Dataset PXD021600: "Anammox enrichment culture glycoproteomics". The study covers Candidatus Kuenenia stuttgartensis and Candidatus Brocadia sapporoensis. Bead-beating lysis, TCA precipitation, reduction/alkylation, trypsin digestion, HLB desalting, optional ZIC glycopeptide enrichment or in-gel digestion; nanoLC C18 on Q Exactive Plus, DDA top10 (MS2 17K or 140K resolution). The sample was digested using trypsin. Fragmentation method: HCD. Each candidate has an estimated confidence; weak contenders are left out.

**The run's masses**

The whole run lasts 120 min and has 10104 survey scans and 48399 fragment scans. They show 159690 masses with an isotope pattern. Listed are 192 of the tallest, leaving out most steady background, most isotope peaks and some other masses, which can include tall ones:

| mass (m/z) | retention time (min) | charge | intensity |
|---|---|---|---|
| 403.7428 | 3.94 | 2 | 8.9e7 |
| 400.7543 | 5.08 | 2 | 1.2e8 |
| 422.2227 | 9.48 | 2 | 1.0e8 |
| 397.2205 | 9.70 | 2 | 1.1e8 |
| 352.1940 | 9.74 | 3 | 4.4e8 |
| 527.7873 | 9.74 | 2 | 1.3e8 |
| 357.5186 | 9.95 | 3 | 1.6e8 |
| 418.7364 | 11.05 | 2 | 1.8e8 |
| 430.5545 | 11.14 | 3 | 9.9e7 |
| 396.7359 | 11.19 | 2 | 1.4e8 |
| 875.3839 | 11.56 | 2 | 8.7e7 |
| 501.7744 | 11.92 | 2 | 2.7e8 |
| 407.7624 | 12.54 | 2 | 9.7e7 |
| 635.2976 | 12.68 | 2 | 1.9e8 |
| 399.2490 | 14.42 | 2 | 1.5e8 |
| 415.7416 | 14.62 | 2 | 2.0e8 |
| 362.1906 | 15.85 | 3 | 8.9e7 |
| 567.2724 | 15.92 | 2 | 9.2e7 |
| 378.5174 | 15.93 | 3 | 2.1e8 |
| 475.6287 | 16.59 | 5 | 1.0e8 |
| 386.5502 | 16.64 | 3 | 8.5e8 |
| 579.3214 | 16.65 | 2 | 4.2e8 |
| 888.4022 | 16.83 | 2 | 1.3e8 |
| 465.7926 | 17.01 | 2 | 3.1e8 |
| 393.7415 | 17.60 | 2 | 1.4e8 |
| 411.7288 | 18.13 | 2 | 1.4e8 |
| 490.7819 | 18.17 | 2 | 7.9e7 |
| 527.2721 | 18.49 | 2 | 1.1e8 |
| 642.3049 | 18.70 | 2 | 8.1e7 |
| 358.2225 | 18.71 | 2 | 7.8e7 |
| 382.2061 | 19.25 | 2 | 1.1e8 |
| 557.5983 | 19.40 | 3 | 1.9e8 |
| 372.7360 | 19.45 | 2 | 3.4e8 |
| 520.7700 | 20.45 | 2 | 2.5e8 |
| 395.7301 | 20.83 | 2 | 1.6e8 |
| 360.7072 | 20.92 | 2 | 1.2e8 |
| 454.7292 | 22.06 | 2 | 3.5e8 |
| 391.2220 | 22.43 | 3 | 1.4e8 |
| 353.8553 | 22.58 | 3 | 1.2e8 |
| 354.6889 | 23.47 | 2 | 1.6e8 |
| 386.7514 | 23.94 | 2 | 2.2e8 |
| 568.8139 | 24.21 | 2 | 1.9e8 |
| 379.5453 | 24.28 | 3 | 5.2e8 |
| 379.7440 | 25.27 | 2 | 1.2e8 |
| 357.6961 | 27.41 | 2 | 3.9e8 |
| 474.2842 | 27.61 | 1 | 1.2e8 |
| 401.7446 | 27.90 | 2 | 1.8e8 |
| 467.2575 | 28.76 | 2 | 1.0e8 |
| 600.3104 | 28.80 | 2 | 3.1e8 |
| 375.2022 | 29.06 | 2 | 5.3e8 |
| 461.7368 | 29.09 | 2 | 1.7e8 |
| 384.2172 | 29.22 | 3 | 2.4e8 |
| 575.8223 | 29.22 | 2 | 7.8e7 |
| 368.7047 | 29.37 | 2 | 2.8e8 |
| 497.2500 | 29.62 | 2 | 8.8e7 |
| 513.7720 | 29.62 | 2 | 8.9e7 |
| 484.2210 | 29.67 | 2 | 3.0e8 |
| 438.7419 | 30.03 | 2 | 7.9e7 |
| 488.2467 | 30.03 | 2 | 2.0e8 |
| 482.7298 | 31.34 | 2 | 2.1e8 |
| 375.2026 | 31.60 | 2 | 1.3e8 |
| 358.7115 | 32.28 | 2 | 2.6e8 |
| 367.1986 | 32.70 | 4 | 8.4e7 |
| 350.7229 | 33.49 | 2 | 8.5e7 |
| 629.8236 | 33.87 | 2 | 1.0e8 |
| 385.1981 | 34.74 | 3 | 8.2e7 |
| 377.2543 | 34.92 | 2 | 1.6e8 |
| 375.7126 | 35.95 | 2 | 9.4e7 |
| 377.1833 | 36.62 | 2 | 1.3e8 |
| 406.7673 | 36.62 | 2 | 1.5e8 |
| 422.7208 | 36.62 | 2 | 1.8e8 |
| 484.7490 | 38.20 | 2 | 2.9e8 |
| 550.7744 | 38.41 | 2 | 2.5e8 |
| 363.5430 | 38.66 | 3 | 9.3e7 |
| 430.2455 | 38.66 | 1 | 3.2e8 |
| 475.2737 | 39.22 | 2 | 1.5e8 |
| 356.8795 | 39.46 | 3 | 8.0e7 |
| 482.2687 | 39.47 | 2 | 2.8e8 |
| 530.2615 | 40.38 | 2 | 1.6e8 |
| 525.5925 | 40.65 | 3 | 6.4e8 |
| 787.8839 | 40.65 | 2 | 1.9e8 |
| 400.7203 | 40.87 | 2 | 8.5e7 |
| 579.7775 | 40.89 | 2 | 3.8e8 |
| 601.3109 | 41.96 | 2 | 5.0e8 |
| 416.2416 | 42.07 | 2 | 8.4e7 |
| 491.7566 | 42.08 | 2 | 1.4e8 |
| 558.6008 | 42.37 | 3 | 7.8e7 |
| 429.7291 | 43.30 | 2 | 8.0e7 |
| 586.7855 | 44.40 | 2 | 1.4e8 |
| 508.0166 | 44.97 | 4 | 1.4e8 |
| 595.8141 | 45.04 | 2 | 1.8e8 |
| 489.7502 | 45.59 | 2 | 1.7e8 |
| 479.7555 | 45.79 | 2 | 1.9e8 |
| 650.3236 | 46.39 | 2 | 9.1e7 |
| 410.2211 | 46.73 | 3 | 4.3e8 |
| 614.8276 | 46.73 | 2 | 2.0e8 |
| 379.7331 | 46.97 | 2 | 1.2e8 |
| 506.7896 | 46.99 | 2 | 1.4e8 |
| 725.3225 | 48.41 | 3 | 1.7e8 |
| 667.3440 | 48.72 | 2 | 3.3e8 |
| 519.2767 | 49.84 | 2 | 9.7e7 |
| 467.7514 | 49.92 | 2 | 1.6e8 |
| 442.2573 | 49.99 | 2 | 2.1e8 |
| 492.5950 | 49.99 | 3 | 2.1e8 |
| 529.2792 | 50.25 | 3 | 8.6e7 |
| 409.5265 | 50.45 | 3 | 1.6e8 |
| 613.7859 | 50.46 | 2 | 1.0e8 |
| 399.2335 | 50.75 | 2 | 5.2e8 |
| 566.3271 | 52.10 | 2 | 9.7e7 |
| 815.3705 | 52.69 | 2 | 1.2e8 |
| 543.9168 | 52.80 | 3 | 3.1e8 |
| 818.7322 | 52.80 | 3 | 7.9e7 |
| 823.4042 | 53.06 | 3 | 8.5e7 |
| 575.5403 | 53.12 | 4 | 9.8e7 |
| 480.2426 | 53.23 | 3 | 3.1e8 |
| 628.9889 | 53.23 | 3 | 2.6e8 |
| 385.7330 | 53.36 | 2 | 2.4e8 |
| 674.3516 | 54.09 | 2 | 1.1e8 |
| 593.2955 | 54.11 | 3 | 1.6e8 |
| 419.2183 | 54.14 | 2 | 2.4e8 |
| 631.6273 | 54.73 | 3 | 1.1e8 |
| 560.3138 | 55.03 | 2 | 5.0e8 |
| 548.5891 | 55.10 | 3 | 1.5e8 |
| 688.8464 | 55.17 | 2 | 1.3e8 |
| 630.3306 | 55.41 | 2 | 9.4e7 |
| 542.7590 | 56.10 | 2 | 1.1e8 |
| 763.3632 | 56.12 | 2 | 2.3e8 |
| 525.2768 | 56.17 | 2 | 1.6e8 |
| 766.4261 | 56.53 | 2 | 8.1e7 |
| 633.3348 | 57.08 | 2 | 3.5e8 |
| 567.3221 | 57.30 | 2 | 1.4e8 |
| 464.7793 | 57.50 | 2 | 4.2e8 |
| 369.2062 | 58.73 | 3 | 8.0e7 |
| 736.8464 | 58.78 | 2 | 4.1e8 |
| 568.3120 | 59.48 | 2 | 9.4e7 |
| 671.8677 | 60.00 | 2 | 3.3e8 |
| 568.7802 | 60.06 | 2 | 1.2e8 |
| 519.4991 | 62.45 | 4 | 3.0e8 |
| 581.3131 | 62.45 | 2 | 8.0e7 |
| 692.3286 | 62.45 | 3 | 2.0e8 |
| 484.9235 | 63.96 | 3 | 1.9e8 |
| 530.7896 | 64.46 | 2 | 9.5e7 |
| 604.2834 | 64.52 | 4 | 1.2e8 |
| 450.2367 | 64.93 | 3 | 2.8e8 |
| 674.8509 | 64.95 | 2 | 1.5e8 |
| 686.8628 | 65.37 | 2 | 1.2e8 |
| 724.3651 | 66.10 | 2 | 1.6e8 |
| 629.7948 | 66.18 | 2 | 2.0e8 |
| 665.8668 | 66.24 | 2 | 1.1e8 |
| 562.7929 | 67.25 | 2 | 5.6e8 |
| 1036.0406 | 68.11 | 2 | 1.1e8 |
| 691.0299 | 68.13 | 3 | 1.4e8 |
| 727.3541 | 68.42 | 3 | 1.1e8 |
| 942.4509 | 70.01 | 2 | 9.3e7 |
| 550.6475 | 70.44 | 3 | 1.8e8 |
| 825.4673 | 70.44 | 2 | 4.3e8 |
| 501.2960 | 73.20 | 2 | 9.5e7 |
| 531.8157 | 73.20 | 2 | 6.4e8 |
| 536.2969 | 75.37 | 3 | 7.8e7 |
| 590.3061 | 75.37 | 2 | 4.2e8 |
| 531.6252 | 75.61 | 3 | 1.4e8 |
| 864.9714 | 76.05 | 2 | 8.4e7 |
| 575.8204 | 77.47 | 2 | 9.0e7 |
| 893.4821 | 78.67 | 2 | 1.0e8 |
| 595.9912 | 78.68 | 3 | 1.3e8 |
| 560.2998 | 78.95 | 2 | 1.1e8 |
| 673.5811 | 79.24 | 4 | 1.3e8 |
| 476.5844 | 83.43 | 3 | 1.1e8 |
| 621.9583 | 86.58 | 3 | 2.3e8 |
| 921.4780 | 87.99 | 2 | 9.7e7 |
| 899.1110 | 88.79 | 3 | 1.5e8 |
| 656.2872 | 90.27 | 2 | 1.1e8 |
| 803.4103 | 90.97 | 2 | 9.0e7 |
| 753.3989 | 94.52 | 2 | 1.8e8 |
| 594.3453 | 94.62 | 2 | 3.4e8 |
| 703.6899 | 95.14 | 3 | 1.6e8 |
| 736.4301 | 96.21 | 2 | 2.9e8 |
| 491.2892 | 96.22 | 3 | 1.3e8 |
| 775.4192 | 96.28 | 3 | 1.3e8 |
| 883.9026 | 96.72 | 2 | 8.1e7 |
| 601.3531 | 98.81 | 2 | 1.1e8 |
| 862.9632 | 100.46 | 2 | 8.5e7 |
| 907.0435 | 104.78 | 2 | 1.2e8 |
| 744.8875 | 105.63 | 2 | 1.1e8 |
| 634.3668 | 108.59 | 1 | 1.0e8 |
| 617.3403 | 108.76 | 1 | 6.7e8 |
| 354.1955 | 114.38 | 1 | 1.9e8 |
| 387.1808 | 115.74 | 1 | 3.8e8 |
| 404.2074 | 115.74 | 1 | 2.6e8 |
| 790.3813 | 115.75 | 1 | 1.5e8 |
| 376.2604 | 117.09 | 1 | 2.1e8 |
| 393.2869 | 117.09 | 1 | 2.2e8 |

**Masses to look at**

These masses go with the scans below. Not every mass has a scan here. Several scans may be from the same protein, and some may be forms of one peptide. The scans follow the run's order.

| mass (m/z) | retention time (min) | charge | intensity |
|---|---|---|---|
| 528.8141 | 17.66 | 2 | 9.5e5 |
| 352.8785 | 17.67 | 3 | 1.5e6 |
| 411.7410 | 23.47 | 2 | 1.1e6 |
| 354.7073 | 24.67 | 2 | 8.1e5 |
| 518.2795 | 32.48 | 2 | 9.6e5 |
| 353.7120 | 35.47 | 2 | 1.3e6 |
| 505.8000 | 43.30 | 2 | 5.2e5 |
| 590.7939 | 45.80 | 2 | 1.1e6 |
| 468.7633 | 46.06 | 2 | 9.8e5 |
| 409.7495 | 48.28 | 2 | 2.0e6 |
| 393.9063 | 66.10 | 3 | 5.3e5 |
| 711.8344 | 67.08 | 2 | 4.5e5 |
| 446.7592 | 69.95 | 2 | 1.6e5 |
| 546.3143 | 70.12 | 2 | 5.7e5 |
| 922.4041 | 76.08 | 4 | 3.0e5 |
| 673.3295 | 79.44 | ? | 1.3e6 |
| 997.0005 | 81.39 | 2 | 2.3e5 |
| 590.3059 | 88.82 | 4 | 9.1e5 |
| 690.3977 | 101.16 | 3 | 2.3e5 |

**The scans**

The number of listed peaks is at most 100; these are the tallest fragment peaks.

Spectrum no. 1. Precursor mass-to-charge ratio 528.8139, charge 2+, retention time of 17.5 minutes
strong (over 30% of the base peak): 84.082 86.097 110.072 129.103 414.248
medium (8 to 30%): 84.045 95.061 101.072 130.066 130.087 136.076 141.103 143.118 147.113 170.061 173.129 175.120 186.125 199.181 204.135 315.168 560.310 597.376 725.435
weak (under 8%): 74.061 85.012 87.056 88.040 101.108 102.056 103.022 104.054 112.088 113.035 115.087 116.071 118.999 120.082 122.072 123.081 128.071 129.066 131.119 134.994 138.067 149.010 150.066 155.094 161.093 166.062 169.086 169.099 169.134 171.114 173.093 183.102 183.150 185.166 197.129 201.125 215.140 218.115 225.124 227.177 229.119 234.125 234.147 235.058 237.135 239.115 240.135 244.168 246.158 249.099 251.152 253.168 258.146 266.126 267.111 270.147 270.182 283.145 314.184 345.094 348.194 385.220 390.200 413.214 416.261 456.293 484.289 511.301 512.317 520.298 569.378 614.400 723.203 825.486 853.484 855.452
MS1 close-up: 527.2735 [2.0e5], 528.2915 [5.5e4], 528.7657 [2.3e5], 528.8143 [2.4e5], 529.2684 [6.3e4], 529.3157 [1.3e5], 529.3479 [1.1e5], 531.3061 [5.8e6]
Leading candidate: IRDVLQQGK
Probability correct: 0.98
From: Ribonuclease G (rne, Q1PY04, Kuenenia stuttgartiensis)
Explained peaks: {"y(1)": 147.113, "y(2)": 204.135, "b(3)": 385.220, "b(4)": 484.289, "b(5)": 597.376, "b(6)": 725.435, "b(7)": 853.484, "y(1)-H2O": 129.103, "y(1)-NH3": 130.087, "y(2)-H2O": 186.125, "y(3)-H2O": 314.184, "y(3)-NH3": 315.168, "b(2)-NH3": 253.168, "a(4)": 456.293, "a(5)": 569.378, "p-NH3(2+)": 520.298, "imm. Q-NH3": 84.045, "imm. K-NH3": 84.082, "imm. L/I": 86.097, "imm. D": 88.040, "imm. Q": 101.072, "imm. K": 101.108, "imm. R-NH3": 112.088}

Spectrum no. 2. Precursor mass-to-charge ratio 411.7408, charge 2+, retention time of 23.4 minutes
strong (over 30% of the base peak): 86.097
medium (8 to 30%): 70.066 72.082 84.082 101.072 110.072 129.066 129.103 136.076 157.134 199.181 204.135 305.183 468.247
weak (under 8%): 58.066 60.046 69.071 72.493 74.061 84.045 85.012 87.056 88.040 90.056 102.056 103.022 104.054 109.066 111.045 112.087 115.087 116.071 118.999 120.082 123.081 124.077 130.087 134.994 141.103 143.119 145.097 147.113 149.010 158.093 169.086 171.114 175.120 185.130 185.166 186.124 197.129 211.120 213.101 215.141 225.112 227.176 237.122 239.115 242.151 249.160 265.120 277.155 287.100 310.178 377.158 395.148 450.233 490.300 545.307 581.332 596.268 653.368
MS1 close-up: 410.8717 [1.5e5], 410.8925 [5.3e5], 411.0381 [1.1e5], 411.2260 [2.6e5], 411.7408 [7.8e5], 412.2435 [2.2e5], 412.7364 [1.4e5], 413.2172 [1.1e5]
Leading candidate: GAIIYTGK
Probability correct: 0.99
From: Amidohydrolase-related domain-containing protein (KsCSTR_22540, Q1Q3E2, Kuenenia stuttgartiensis)
Explained peaks: {"y(1)": 147.113, "y(2)": 204.135, "y(3)": 305.183, "y(4)": 468.247, "y(5)": 581.332, "b(2)": 129.066, "b(3)": 242.151, "y(1)-H2O": 129.103, "y(1)-NH3": 130.087, "y(2)-H2O": 186.124, "y(4)-H2O": 450.233, "a(2)": 101.072, "int AI-CO": 157.134, "int AI": 185.130, "int II-CO": 199.181, "int II": 227.176, "int IY-CO": 249.160, "int YT": 265.120, "int IY": 277.155, "imm. T": 74.061, "imm. K-NH3": 84.082, "imm. L/I": 86.097, "imm. Y": 136.076}

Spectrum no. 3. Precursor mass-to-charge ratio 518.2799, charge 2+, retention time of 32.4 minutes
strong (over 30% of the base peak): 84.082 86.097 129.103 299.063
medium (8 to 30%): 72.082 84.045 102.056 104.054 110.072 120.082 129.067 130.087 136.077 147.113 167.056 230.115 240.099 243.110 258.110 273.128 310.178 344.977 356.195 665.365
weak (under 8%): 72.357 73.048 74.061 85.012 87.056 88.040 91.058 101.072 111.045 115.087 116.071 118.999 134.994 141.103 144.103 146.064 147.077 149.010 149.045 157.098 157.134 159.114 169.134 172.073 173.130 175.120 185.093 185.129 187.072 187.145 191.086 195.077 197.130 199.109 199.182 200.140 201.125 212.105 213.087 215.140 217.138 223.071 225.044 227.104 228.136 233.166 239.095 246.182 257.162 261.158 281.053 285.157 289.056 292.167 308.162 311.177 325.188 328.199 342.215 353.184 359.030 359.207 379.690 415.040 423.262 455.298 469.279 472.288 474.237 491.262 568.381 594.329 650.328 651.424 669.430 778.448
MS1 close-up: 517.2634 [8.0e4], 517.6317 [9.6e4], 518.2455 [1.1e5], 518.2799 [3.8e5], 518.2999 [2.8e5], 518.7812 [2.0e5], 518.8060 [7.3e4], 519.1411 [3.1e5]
Leading candidate: EQIAGNIYK
Probability correct: 0.98
From: Ribonuclease G (rne, Q1PY04, Kuenenia stuttgartiensis)
Explained peaks: {"y(1)": 147.113, "y(2)": 310.178, "y(3)": 423.262, "y(5)": 594.329, "y(6)": 665.365, "y(7)": 778.448, "b(2)": 258.110, "y(1)-H2O": 129.103, "y(1)-NH3": 130.087, "y(2)-H2O": 292.167, "b(2)-H2O": 240.099, "b(3)-H2O": 353.184, "a(1)": 102.056, "a(2)": 230.115, "int AGN": 243.110, "int GNI": 285.157, "int IAGN": 356.195, "imm. E-H2O": 84.045, "imm. K-NH3": 84.082, "imm. L/I": 86.097, "imm. N": 87.056, "imm. Q": 101.072, "imm. Y": 136.077}

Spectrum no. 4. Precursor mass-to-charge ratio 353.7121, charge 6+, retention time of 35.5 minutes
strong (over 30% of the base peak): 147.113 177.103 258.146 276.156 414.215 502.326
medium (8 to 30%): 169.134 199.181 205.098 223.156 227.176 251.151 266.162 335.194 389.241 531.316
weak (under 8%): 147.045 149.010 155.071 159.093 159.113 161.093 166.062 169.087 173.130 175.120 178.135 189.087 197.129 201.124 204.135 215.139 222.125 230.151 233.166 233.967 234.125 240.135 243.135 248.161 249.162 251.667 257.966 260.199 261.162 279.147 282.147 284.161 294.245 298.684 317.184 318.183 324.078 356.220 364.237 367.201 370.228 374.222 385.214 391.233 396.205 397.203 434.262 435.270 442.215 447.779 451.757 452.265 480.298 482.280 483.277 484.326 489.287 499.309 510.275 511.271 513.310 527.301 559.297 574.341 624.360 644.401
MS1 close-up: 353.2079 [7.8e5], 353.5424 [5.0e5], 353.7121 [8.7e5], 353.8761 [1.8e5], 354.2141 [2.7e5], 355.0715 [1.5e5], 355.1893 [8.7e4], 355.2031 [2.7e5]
Leading candidate: no reliable match
Seems to contain ions of: YLHIPVSTK (3+, m/z 353.21): y(1) 147.113, y(2) 248.161, y(3) 335.194, b(3) 414.215, y(4) 434.262, b(4) 527.301, y(5) 531.316, y(6) 644.401

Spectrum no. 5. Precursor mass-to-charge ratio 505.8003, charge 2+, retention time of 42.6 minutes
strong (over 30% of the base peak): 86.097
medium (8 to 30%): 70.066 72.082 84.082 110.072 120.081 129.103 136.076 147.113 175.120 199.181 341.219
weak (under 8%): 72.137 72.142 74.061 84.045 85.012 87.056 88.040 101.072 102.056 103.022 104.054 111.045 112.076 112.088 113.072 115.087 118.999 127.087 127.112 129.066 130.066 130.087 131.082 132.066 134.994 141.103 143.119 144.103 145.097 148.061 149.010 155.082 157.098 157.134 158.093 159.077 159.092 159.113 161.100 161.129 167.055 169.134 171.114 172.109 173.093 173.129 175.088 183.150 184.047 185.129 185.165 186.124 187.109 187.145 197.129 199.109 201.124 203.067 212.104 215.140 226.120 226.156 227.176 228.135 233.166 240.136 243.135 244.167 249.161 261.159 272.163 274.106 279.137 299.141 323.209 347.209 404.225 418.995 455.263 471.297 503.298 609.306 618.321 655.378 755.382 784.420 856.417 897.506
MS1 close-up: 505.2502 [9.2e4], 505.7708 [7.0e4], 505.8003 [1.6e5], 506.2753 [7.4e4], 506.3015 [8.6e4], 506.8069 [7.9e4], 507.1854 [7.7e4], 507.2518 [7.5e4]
Leading candidate: ILESLNPPK
Probability correct: 0.99
From: Ribonuclease G (rne, Q1PY04, Kuenenia stuttgartiensis)
Explained peaks: {"y(1)": 147.113, "y(2)": 244.167, "y(3)": 341.219, "y(4)": 455.263, "y(4)(2+)": 228.135, "y(6)": 655.378, "y(7)": 784.420, "y(8)": 897.506, "b(2)": 227.176, "y(1)-H2O": 129.103, "y(1)-NH3": 130.087, "y(2)-H2O": 226.156, "y(3)-H2O": 323.209, "a(2)": 199.181, "imm. P": 70.066, "imm. E-H2O": 84.045, "imm. K-NH3": 84.082, "imm. L/I": 86.097, "imm. N": 87.056, "imm. E": 102.056}

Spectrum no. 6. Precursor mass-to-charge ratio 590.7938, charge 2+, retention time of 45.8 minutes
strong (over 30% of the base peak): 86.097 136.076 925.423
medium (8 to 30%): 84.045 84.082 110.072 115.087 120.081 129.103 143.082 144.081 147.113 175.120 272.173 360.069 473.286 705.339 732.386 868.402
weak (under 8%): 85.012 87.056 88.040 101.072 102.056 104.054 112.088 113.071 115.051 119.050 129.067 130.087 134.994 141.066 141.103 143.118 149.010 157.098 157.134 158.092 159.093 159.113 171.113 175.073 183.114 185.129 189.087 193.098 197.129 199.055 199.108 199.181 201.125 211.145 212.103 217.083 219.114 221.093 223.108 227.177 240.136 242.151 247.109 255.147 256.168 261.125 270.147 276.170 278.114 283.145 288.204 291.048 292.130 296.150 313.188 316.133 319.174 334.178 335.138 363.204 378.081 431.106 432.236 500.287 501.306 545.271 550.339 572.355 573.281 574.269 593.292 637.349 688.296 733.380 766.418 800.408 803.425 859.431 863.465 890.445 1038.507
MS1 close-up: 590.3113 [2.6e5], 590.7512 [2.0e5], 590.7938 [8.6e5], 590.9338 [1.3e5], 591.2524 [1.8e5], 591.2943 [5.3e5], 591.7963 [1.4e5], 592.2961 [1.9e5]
Leading candidate: AALGYNPMSTR
Probability correct: 0.99
From: Amidohydrolase-related domain-containing protein (KsCSTR_22540, Q1Q3E2, Kuenenia stuttgartiensis)
Explained peaks: {"y(1)": 175.120, "y(2)": 276.170, "y(3)": 363.204, "y(5)(2+)": 296.150, "y(6)": 705.339, "y(7)": 868.402, "y(8)": 925.423, "y(9)": 1038.507, "b(2)": 143.082, "b(3)": 256.168, "b(4)": 313.188, "y(1)-NH3": 158.092, "y(5)-H2O": 573.281, "y(5)-NH3": 574.269, "a(2)": 115.087, "int LG-CO": 143.118, "int AL-CO": 157.134, "int LG": 171.113, "int AL": 185.129, "int ST": 189.087, "int GY-CO": 193.098, "int NP": 212.103, "int GY": 221.093, "int ALG": 242.151, "int YN": 278.114, "int PMS": 316.133, "int LGY": 334.178, "int GYN": 335.138, "imm. L/I": 86.097, "imm. N": 87.056, "imm. M": 104.054, "imm. R-NH3": 112.088, "imm. Y": 136.076}

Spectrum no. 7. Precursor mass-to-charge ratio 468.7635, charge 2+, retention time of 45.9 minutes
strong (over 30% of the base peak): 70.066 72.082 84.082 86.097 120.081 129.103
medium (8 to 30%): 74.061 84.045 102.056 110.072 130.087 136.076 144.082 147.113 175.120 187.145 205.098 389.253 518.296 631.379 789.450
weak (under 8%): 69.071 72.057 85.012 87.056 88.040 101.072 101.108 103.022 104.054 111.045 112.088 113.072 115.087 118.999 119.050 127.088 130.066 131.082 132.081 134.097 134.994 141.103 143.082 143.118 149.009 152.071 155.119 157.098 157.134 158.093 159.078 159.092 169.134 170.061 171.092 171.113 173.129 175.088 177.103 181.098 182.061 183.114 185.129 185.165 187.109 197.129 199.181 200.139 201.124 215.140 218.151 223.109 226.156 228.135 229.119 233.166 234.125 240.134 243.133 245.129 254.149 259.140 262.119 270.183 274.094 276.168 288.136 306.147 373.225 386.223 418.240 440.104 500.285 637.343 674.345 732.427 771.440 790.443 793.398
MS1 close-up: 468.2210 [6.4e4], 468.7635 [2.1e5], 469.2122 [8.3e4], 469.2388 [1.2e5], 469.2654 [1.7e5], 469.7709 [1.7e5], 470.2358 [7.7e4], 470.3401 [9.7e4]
Leading candidate: FGTIEITR
Probability correct: 0.98
From: Ribonuclease G (rne, Q1PY04, Kuenenia stuttgartiensis)
Explained peaks: {"y(1)": 175.120, "y(2)": 276.168, "y(3)": 389.253, "y(4)": 518.296, "y(5)": 631.379, "y(6)": 732.427, "y(7)": 789.450, "b(2)": 205.098, "b(3)": 306.147, "y(1)-NH3": 158.093, "y(2)-NH3": 259.140, "y(4)-H2O": 500.285, "y(7)-H2O": 771.440, "y(7)-H2O(2+)": 386.223, "b(3)-H2O": 288.136, "a(2)": 177.103, "int GT-CO": 131.082, "int GT": 159.078, "int TI-CO": 187.145, "int TI-H2O": 197.129, "int TI": 215.140, "int IE": 243.133, "imm. T": 74.061, "imm. E-H2O": 84.045, "imm. L/I": 86.097, "imm. E": 102.056, "imm. R-NH3": 112.088, "imm. F": 120.081}

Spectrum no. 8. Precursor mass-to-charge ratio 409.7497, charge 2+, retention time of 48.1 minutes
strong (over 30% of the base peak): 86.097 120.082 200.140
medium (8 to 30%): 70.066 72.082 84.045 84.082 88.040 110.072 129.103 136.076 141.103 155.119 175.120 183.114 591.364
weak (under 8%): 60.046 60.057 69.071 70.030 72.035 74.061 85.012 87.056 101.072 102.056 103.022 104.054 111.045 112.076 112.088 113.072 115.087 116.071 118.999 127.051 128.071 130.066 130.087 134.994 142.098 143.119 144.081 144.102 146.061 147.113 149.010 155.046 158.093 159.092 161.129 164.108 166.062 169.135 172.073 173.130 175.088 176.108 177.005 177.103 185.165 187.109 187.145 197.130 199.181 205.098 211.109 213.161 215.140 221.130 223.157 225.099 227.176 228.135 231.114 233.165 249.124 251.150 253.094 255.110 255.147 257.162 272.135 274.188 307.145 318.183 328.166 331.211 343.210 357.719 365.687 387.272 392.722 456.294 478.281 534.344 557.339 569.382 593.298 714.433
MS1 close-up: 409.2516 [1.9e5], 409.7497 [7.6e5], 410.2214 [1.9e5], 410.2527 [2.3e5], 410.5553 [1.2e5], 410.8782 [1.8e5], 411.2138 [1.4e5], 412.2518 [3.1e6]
Leading candidate: NIGFIVR
Probability correct: 0.95
From: Ribonuclease G (rne, Q1PY04, Kuenenia stuttgartiensis)
Explained peaks: {"y(1)": 175.120, "y(2)": 274.188, "y(3)": 387.272, "y(4)": 534.344, "y(5)": 591.364, "b(2)": 228.135, "y(1)-NH3": 158.093, "b(2)-NH3": 211.109, "a(1)": 87.056, "a(2)": 200.140, "a(3)": 257.162, "int GF-CO": 177.103, "int IV-CO": 185.165, "int GF": 205.098, "int IV": 213.161, "int IGF": 318.183, "imm. V": 72.082, "imm. L/I": 86.097, "imm. R-NH3": 112.088, "imm. F": 120.082}

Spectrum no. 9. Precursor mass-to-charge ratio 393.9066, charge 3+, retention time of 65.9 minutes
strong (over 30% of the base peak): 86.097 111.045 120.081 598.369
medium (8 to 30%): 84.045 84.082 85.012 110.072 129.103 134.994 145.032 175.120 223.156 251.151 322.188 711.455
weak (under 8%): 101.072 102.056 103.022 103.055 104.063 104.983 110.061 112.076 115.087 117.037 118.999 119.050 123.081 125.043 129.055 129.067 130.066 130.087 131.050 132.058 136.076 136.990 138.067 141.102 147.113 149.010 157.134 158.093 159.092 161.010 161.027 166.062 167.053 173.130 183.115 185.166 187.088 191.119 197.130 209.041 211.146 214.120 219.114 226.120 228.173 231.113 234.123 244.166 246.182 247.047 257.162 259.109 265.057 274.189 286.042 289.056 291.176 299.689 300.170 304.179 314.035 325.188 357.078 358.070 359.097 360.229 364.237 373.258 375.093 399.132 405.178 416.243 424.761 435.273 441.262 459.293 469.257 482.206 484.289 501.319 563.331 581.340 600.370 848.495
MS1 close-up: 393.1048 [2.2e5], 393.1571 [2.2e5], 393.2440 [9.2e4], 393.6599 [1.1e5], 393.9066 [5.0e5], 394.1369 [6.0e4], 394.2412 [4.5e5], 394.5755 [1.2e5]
Leading candidate: FALHLPQVVR
Probability correct: 0.99
From: Ribonuclease G (rne, Q1PY04, Kuenenia stuttgartiensis)
Explained peaks: {"y(1)": 175.120, "y(2)": 274.189, "y(3)": 373.258, "y(4)": 501.319, "y(5)": 598.369, "y(5)(2+)": 299.689, "y(6)": 711.455, "y(7)(2+)": 424.761, "b(2)": 219.114, "b(4)": 469.257, "y(1)-NH3": 158.093, "y(2)-NH3": 257.162, "y(4)-NH3": 484.289, "y(5)-NH3": 581.340, "y(5)-NH3(2+)": 291.176, "y(7)-NH3(2+)": 416.243, "a(2)": 191.119, "a(4)": 441.262, "int LP": 211.146, "int LH-CO": 223.156, "int PQ": 226.120, "int LH": 251.151, "int ALH": 322.188, "int PQV": 325.188, "int LHL": 364.237, "int ALHL": 435.273, "imm. Q-NH3": 84.045, "imm. L/I": 86.097, "imm. Q": 101.072, "imm. H": 110.072, "imm. F": 120.081}

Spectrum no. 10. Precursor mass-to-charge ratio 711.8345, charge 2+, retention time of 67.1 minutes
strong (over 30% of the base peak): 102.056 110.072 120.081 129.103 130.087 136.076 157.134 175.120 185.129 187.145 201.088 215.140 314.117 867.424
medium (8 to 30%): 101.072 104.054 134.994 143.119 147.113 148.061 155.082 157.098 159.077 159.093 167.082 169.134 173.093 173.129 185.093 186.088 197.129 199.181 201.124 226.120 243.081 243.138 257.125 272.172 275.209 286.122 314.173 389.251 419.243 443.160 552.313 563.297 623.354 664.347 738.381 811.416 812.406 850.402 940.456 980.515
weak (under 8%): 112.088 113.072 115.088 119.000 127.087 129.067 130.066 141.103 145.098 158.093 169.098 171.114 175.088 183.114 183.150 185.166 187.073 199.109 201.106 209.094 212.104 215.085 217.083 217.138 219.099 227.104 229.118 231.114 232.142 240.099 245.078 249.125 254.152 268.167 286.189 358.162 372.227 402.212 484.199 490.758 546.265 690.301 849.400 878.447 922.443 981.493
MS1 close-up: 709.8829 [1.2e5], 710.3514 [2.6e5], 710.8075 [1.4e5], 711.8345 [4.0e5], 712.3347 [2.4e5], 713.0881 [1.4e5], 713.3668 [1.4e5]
Leading candidate: [Gln->pyro-Glu]-QMAEIEDAYNKK
Probability correct: 0.99
From: Ribonuclease G (rne, Q1PY04, Kuenenia stuttgartiensis)
Explained peaks: {"y(1)": 147.113, "y(2)": 275.209, "y(3)": 389.251, "y(4)": 552.313, "y(5)": 623.354, "y(6)": 738.381, "y(7)": 867.424, "y(8)": 980.515, "y(8)(2+)": 490.758, "b(2)": 243.081, "b(3)": 314.117, "b(4)": 443.160, "y(1)-H2O": 129.103, "y(1)-NH3": 130.087, "y(3)-NH3": 372.227, "y(7)-NH3": 850.402, "a(2)": 215.085, "a(3)": 286.122, "int AEI": 314.173, "int IED": 358.162, "imm. Q": 101.072, "imm. E": 102.056, "imm. M": 104.054, "imm. Y": 136.076}

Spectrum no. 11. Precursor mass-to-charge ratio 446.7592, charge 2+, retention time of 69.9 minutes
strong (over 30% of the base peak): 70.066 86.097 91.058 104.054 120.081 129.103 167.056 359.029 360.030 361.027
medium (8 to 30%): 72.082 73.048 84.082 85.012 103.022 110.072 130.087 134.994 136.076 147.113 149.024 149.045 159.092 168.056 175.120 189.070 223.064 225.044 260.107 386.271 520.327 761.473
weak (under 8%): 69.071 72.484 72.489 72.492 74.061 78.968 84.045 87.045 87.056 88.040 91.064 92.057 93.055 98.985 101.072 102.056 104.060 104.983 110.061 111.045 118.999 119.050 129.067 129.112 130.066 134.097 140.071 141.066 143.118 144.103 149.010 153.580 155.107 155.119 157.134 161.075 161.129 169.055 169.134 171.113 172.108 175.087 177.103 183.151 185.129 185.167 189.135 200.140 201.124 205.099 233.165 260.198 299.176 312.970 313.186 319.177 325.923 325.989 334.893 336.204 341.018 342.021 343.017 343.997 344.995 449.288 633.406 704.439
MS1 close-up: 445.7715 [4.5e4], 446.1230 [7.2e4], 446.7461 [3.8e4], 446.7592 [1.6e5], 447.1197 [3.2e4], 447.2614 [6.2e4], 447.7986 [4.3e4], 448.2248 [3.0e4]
Leading candidate: MGALALFR[Methyl]
Probability correct: 0.75
From: Amidohydrolase-related domain-containing protein (KsCSTR_22540, Q1Q3E2, Kuenenia stuttgartiensis), if the peptide is right
Explained peaks: {"y(1)": 189.135, "y(2)": 336.204, "y(3)": 449.288, "y(4)": 520.327, "y(5)": 633.406, "y(7)": 761.473, "b(2)": 189.070, "b(3)": 260.107, "y(1)-NH3": 172.108, "y(2)-NH3": 319.177, "a(2)": 161.075, "int GALA": 313.186, "imm. L/I": 86.097, "imm. M": 104.054, "imm. F": 120.081}

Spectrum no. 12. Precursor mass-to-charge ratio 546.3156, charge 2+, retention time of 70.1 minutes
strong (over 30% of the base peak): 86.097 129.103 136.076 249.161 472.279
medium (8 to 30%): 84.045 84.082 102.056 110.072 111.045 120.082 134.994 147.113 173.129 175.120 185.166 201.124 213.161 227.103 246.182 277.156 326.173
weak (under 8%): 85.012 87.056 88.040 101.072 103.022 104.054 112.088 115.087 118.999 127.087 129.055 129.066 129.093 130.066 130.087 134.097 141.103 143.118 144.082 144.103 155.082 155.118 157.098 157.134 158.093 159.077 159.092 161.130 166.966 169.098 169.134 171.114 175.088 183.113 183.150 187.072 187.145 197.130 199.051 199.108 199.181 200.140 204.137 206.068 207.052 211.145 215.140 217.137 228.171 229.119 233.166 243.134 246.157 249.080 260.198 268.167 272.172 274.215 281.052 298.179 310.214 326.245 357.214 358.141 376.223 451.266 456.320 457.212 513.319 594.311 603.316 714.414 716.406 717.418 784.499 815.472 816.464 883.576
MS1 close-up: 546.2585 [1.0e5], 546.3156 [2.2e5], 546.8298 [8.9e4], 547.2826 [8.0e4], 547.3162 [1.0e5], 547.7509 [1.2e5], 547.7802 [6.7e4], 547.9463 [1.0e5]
Leading candidate: YLVLMPEVK
Probability correct: 0.99
From: Ribonuclease G (rne, Q1PY04, Kuenenia stuttgartiensis)
Explained peaks: {"y(1)": 147.113, "y(2)": 246.182, "y(4)": 472.279, "y(5)": 603.316, "y(6)": 716.406, "y(7)": 815.472, "b(2)": 277.156, "b(3)": 376.223, "y(1)-H2O": 129.103, "y(1)-NH3": 130.087, "y(2)-H2O": 228.171, "y(3)-H2O": 357.214, "a(2)": 249.161, "int LV-CO": 185.166, "int PE-CO": 199.108, "int EV-CO": 201.124, "int LV": 213.161, "int PE": 227.103, "int EV": 229.119, "int PEV": 326.173, "int LVL": 326.245, "int MPEV": 457.212, "imm. E-H2O": 84.045, "imm. K-NH3": 84.082, "imm. L/I": 86.097, "imm. E": 102.056, "imm. M": 104.054, "imm. Y": 136.076}

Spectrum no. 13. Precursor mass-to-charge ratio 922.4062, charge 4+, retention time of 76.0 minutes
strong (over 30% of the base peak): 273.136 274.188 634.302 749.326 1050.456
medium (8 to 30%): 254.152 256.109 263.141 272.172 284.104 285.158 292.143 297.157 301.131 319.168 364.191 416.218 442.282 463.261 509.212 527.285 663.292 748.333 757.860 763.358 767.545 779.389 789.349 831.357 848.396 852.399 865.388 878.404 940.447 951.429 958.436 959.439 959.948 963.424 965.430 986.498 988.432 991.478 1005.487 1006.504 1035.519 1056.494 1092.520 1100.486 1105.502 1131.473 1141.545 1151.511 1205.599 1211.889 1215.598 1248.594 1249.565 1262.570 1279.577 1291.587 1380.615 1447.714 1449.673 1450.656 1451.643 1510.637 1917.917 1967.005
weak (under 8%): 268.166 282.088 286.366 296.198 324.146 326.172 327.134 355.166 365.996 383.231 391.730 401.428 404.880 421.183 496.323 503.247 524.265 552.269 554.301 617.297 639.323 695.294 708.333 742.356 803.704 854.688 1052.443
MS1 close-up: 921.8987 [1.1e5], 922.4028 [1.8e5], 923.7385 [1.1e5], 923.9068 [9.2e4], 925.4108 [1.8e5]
Leading candidate: not identified

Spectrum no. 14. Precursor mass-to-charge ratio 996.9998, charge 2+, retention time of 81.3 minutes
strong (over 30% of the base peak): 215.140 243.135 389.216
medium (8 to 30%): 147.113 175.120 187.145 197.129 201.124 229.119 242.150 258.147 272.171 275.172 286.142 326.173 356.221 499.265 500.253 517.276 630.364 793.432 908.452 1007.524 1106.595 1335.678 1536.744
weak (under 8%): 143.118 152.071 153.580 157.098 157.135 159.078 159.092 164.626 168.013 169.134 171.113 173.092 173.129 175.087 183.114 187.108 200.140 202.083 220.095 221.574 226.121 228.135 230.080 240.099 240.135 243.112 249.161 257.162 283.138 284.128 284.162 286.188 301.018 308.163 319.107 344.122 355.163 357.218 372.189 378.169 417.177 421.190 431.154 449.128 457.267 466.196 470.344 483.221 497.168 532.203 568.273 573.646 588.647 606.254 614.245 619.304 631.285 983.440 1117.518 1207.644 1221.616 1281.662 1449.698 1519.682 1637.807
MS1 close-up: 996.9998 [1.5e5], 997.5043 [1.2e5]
Leading candidate: IEITSNNDVVDYLQNQK
Probability correct: 0.99
From: Ribonuclease G (rne, Q1PY04, Kuenenia stuttgartiensis)
Explained peaks: {"y(1)": 147.113, "y(2)": 275.172, "y(3)": 389.216, "y(4)": 517.276, "y(5)": 630.364, "y(6)": 793.432, "y(7)": 908.452, "y(8)": 1007.524, "y(9)": 1106.595, "y(10)": 1221.616, "y(11)": 1335.678, "y(12)": 1449.698, "y(13)": 1536.744, "y(14)": 1637.807, "b(2)": 243.135, "b(3)": 356.221, "b(4)": 457.267, "y(2)-H2O": 257.162, "y(2)-NH3": 258.147, "y(3)-NH3": 372.189, "y(4)-H2O": 499.265, "y(4)-NH3": 500.253, "y(13)-NH3": 1519.682, "a(2)": 215.140, "int SN": 202.083, "int ND": 230.080, "int LQ": 242.150, "int QN": 243.112, "int NND": 344.122, "int VDY": 378.169, "int TSNN": 417.177, "int SNND": 431.154}

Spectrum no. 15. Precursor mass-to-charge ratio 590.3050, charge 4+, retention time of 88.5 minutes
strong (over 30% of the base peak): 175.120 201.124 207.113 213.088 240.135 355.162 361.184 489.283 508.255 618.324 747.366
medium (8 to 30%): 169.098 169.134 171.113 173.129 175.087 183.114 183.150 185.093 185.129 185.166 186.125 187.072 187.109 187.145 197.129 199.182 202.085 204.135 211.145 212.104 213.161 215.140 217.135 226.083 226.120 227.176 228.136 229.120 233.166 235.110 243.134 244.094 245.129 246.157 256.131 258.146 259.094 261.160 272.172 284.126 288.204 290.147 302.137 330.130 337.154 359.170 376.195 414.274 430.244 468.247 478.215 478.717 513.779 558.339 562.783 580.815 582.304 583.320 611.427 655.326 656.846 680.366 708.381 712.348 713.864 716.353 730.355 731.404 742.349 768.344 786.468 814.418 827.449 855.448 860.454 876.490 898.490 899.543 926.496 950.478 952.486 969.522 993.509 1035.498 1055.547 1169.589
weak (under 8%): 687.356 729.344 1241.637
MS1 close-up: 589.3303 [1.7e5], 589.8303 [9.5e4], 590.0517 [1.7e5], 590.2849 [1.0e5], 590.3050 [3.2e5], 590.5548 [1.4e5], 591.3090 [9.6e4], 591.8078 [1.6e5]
Leading candidate: EKPLFHNFGIENAIEEINSR as its M+1 isotope
Probability correct: 0.90
From: Ribonuclease G (rne, Q1PY04, Kuenenia stuttgartiensis)
Explained peaks: {"y(1)": 175.120, "y(3)": 376.195, "y(4)": 489.283, "y(5)": 618.324, "y(6)": 747.366, "y(7)": 860.454, "b(2)": 258.146, "b(11)(2+)": 656.846, "b(12)(2+)": 713.864, "y(2)-NH3": 245.129, "y(3)-NH3": 359.170, "b(2)-H2O": 240.135, "b(3)-H2O(2+)": 169.098, "b(10)-H2O(2+)": 583.320}

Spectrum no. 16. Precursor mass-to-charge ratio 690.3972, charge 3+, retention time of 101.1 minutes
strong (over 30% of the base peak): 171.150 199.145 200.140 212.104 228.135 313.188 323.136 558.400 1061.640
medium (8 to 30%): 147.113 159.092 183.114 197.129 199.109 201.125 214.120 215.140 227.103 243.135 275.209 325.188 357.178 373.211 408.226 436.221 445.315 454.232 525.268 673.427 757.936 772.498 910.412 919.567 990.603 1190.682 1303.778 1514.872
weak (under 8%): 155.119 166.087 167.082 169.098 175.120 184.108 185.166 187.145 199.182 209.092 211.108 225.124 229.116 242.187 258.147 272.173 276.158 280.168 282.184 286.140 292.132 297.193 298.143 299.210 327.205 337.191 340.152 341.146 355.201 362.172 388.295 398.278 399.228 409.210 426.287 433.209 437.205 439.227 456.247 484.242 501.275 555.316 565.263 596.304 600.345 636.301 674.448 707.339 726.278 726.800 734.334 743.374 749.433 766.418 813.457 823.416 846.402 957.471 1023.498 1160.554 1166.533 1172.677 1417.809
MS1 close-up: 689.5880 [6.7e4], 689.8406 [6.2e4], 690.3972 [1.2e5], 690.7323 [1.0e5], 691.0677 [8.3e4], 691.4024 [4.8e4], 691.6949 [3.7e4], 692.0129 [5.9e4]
Leading candidate: VVNIEPNLEAAFVDIGLKK
Probability correct: 0.99
From: Ribonuclease G (rne, Q1PY04, Kuenenia stuttgartiensis)
Explained peaks: {"y(1)": 147.113, "y(2)": 275.209, "y(3)": 388.295, "y(4)": 445.315, "y(5)": 558.400, "y(6)": 673.427, "y(7)": 772.498, "y(8)": 919.567, "y(9)": 990.603, "y(10)": 1061.640, "y(11)": 1190.682, "y(12)": 1303.778, "y(13)": 1417.809, "y(14)": 1514.872, "y(14)(2+)": 757.936, "b(2)": 199.145, "b(3)": 313.188, "b(5)": 555.316, "b(7)": 766.418, "y(11)-H2O": 1172.677, "y(15)-H2O(2+)": 813.457, "a(2)": 171.150, "int PN-CO": 184.108, "int EP-CO": 199.109, "int NI-CO": 200.140, "int EP-H2O": 209.092, "int PN": 212.104, "int VN": 214.120, "int IE-CO": 215.140, "int IE-H2O": 225.124, "int EP": 227.103, "int NI": 228.135, "int LK": 242.187, "int IE": 243.135, "int DIG": 286.140, "int GLK": 299.210, "int EPN-H2O": 323.136, "int PNL": 325.188, "int VNI": 327.205, "int EPN": 341.146, "int NIE": 357.178, "int FVD": 362.172, "int DIGL": 399.228, "int AFVD": 433.209, "int NIEP": 454.232, "int VNIE": 456.247, "int PNLEA": 525.268, "int PNLEAA": 596.304}

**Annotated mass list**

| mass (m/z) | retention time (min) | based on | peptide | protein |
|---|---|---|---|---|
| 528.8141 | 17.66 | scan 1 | IRDVLQQGK | rne |
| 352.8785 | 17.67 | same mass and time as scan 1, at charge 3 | IRDVLQQGK | rne |
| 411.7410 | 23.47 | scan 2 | GAIIYTGK | Amidohydrolase-related domain-containing protein (Q1Q3E2) |
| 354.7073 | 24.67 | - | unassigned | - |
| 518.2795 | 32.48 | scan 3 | EQIAGNIYK | rne |
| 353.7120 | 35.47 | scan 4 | unassigned | - |
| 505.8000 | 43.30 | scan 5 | ILESLNPPK | rne |
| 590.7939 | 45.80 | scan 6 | AALGYNPMSTR | Amidohydrolase-related domain-containing protein (Q1Q3E2) |
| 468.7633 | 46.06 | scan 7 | FGTIEITR | rne |
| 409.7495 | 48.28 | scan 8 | NIGFIVR | rne |
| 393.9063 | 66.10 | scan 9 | FALHLPQVVR | rne |
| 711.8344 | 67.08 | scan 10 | [Gln->pyro-Glu]-QMAEIEDAYNKK | rne |
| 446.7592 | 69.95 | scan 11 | MGALALFR[Methyl] (uncertain) | Amidohydrolase-related domain-containing protein (Q1Q3E2), if the peptide is right |
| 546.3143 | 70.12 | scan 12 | YLVLMPEVK | rne |
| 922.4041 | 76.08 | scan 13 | unassigned | - |
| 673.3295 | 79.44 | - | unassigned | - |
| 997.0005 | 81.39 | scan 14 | IEITSNNDVVDYLQNQK | rne |
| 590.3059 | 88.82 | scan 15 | EKPLFHNFGIENAIEEINSR as its M+1 isotope | rne |
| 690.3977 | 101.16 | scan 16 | VVNIEPNLEAAFVDIGLKK | rne |

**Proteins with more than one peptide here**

- Scans 1, 3, 5, 7, 8, 9, 10, 12, 14, 15 and 16: 11 peptides of Ribonuclease G (rne, Q1PY04, Kuenenia stuttgartiensis). These scans cover residues 42-50, 53-71, 103-111, 139-147, 167-182, 274-293, 394-401, 441-467 and 470-481 of its 509 residues.
- Scans 2 and 6: 2 peptides of Amidohydrolase-related domain-containing protein (KsCSTR_22540, Q1Q3E2, Kuenenia stuttgartiensis). These scans cover residues 6-13 and 144-154 of its 386 residues. Scan 11 may belong here too.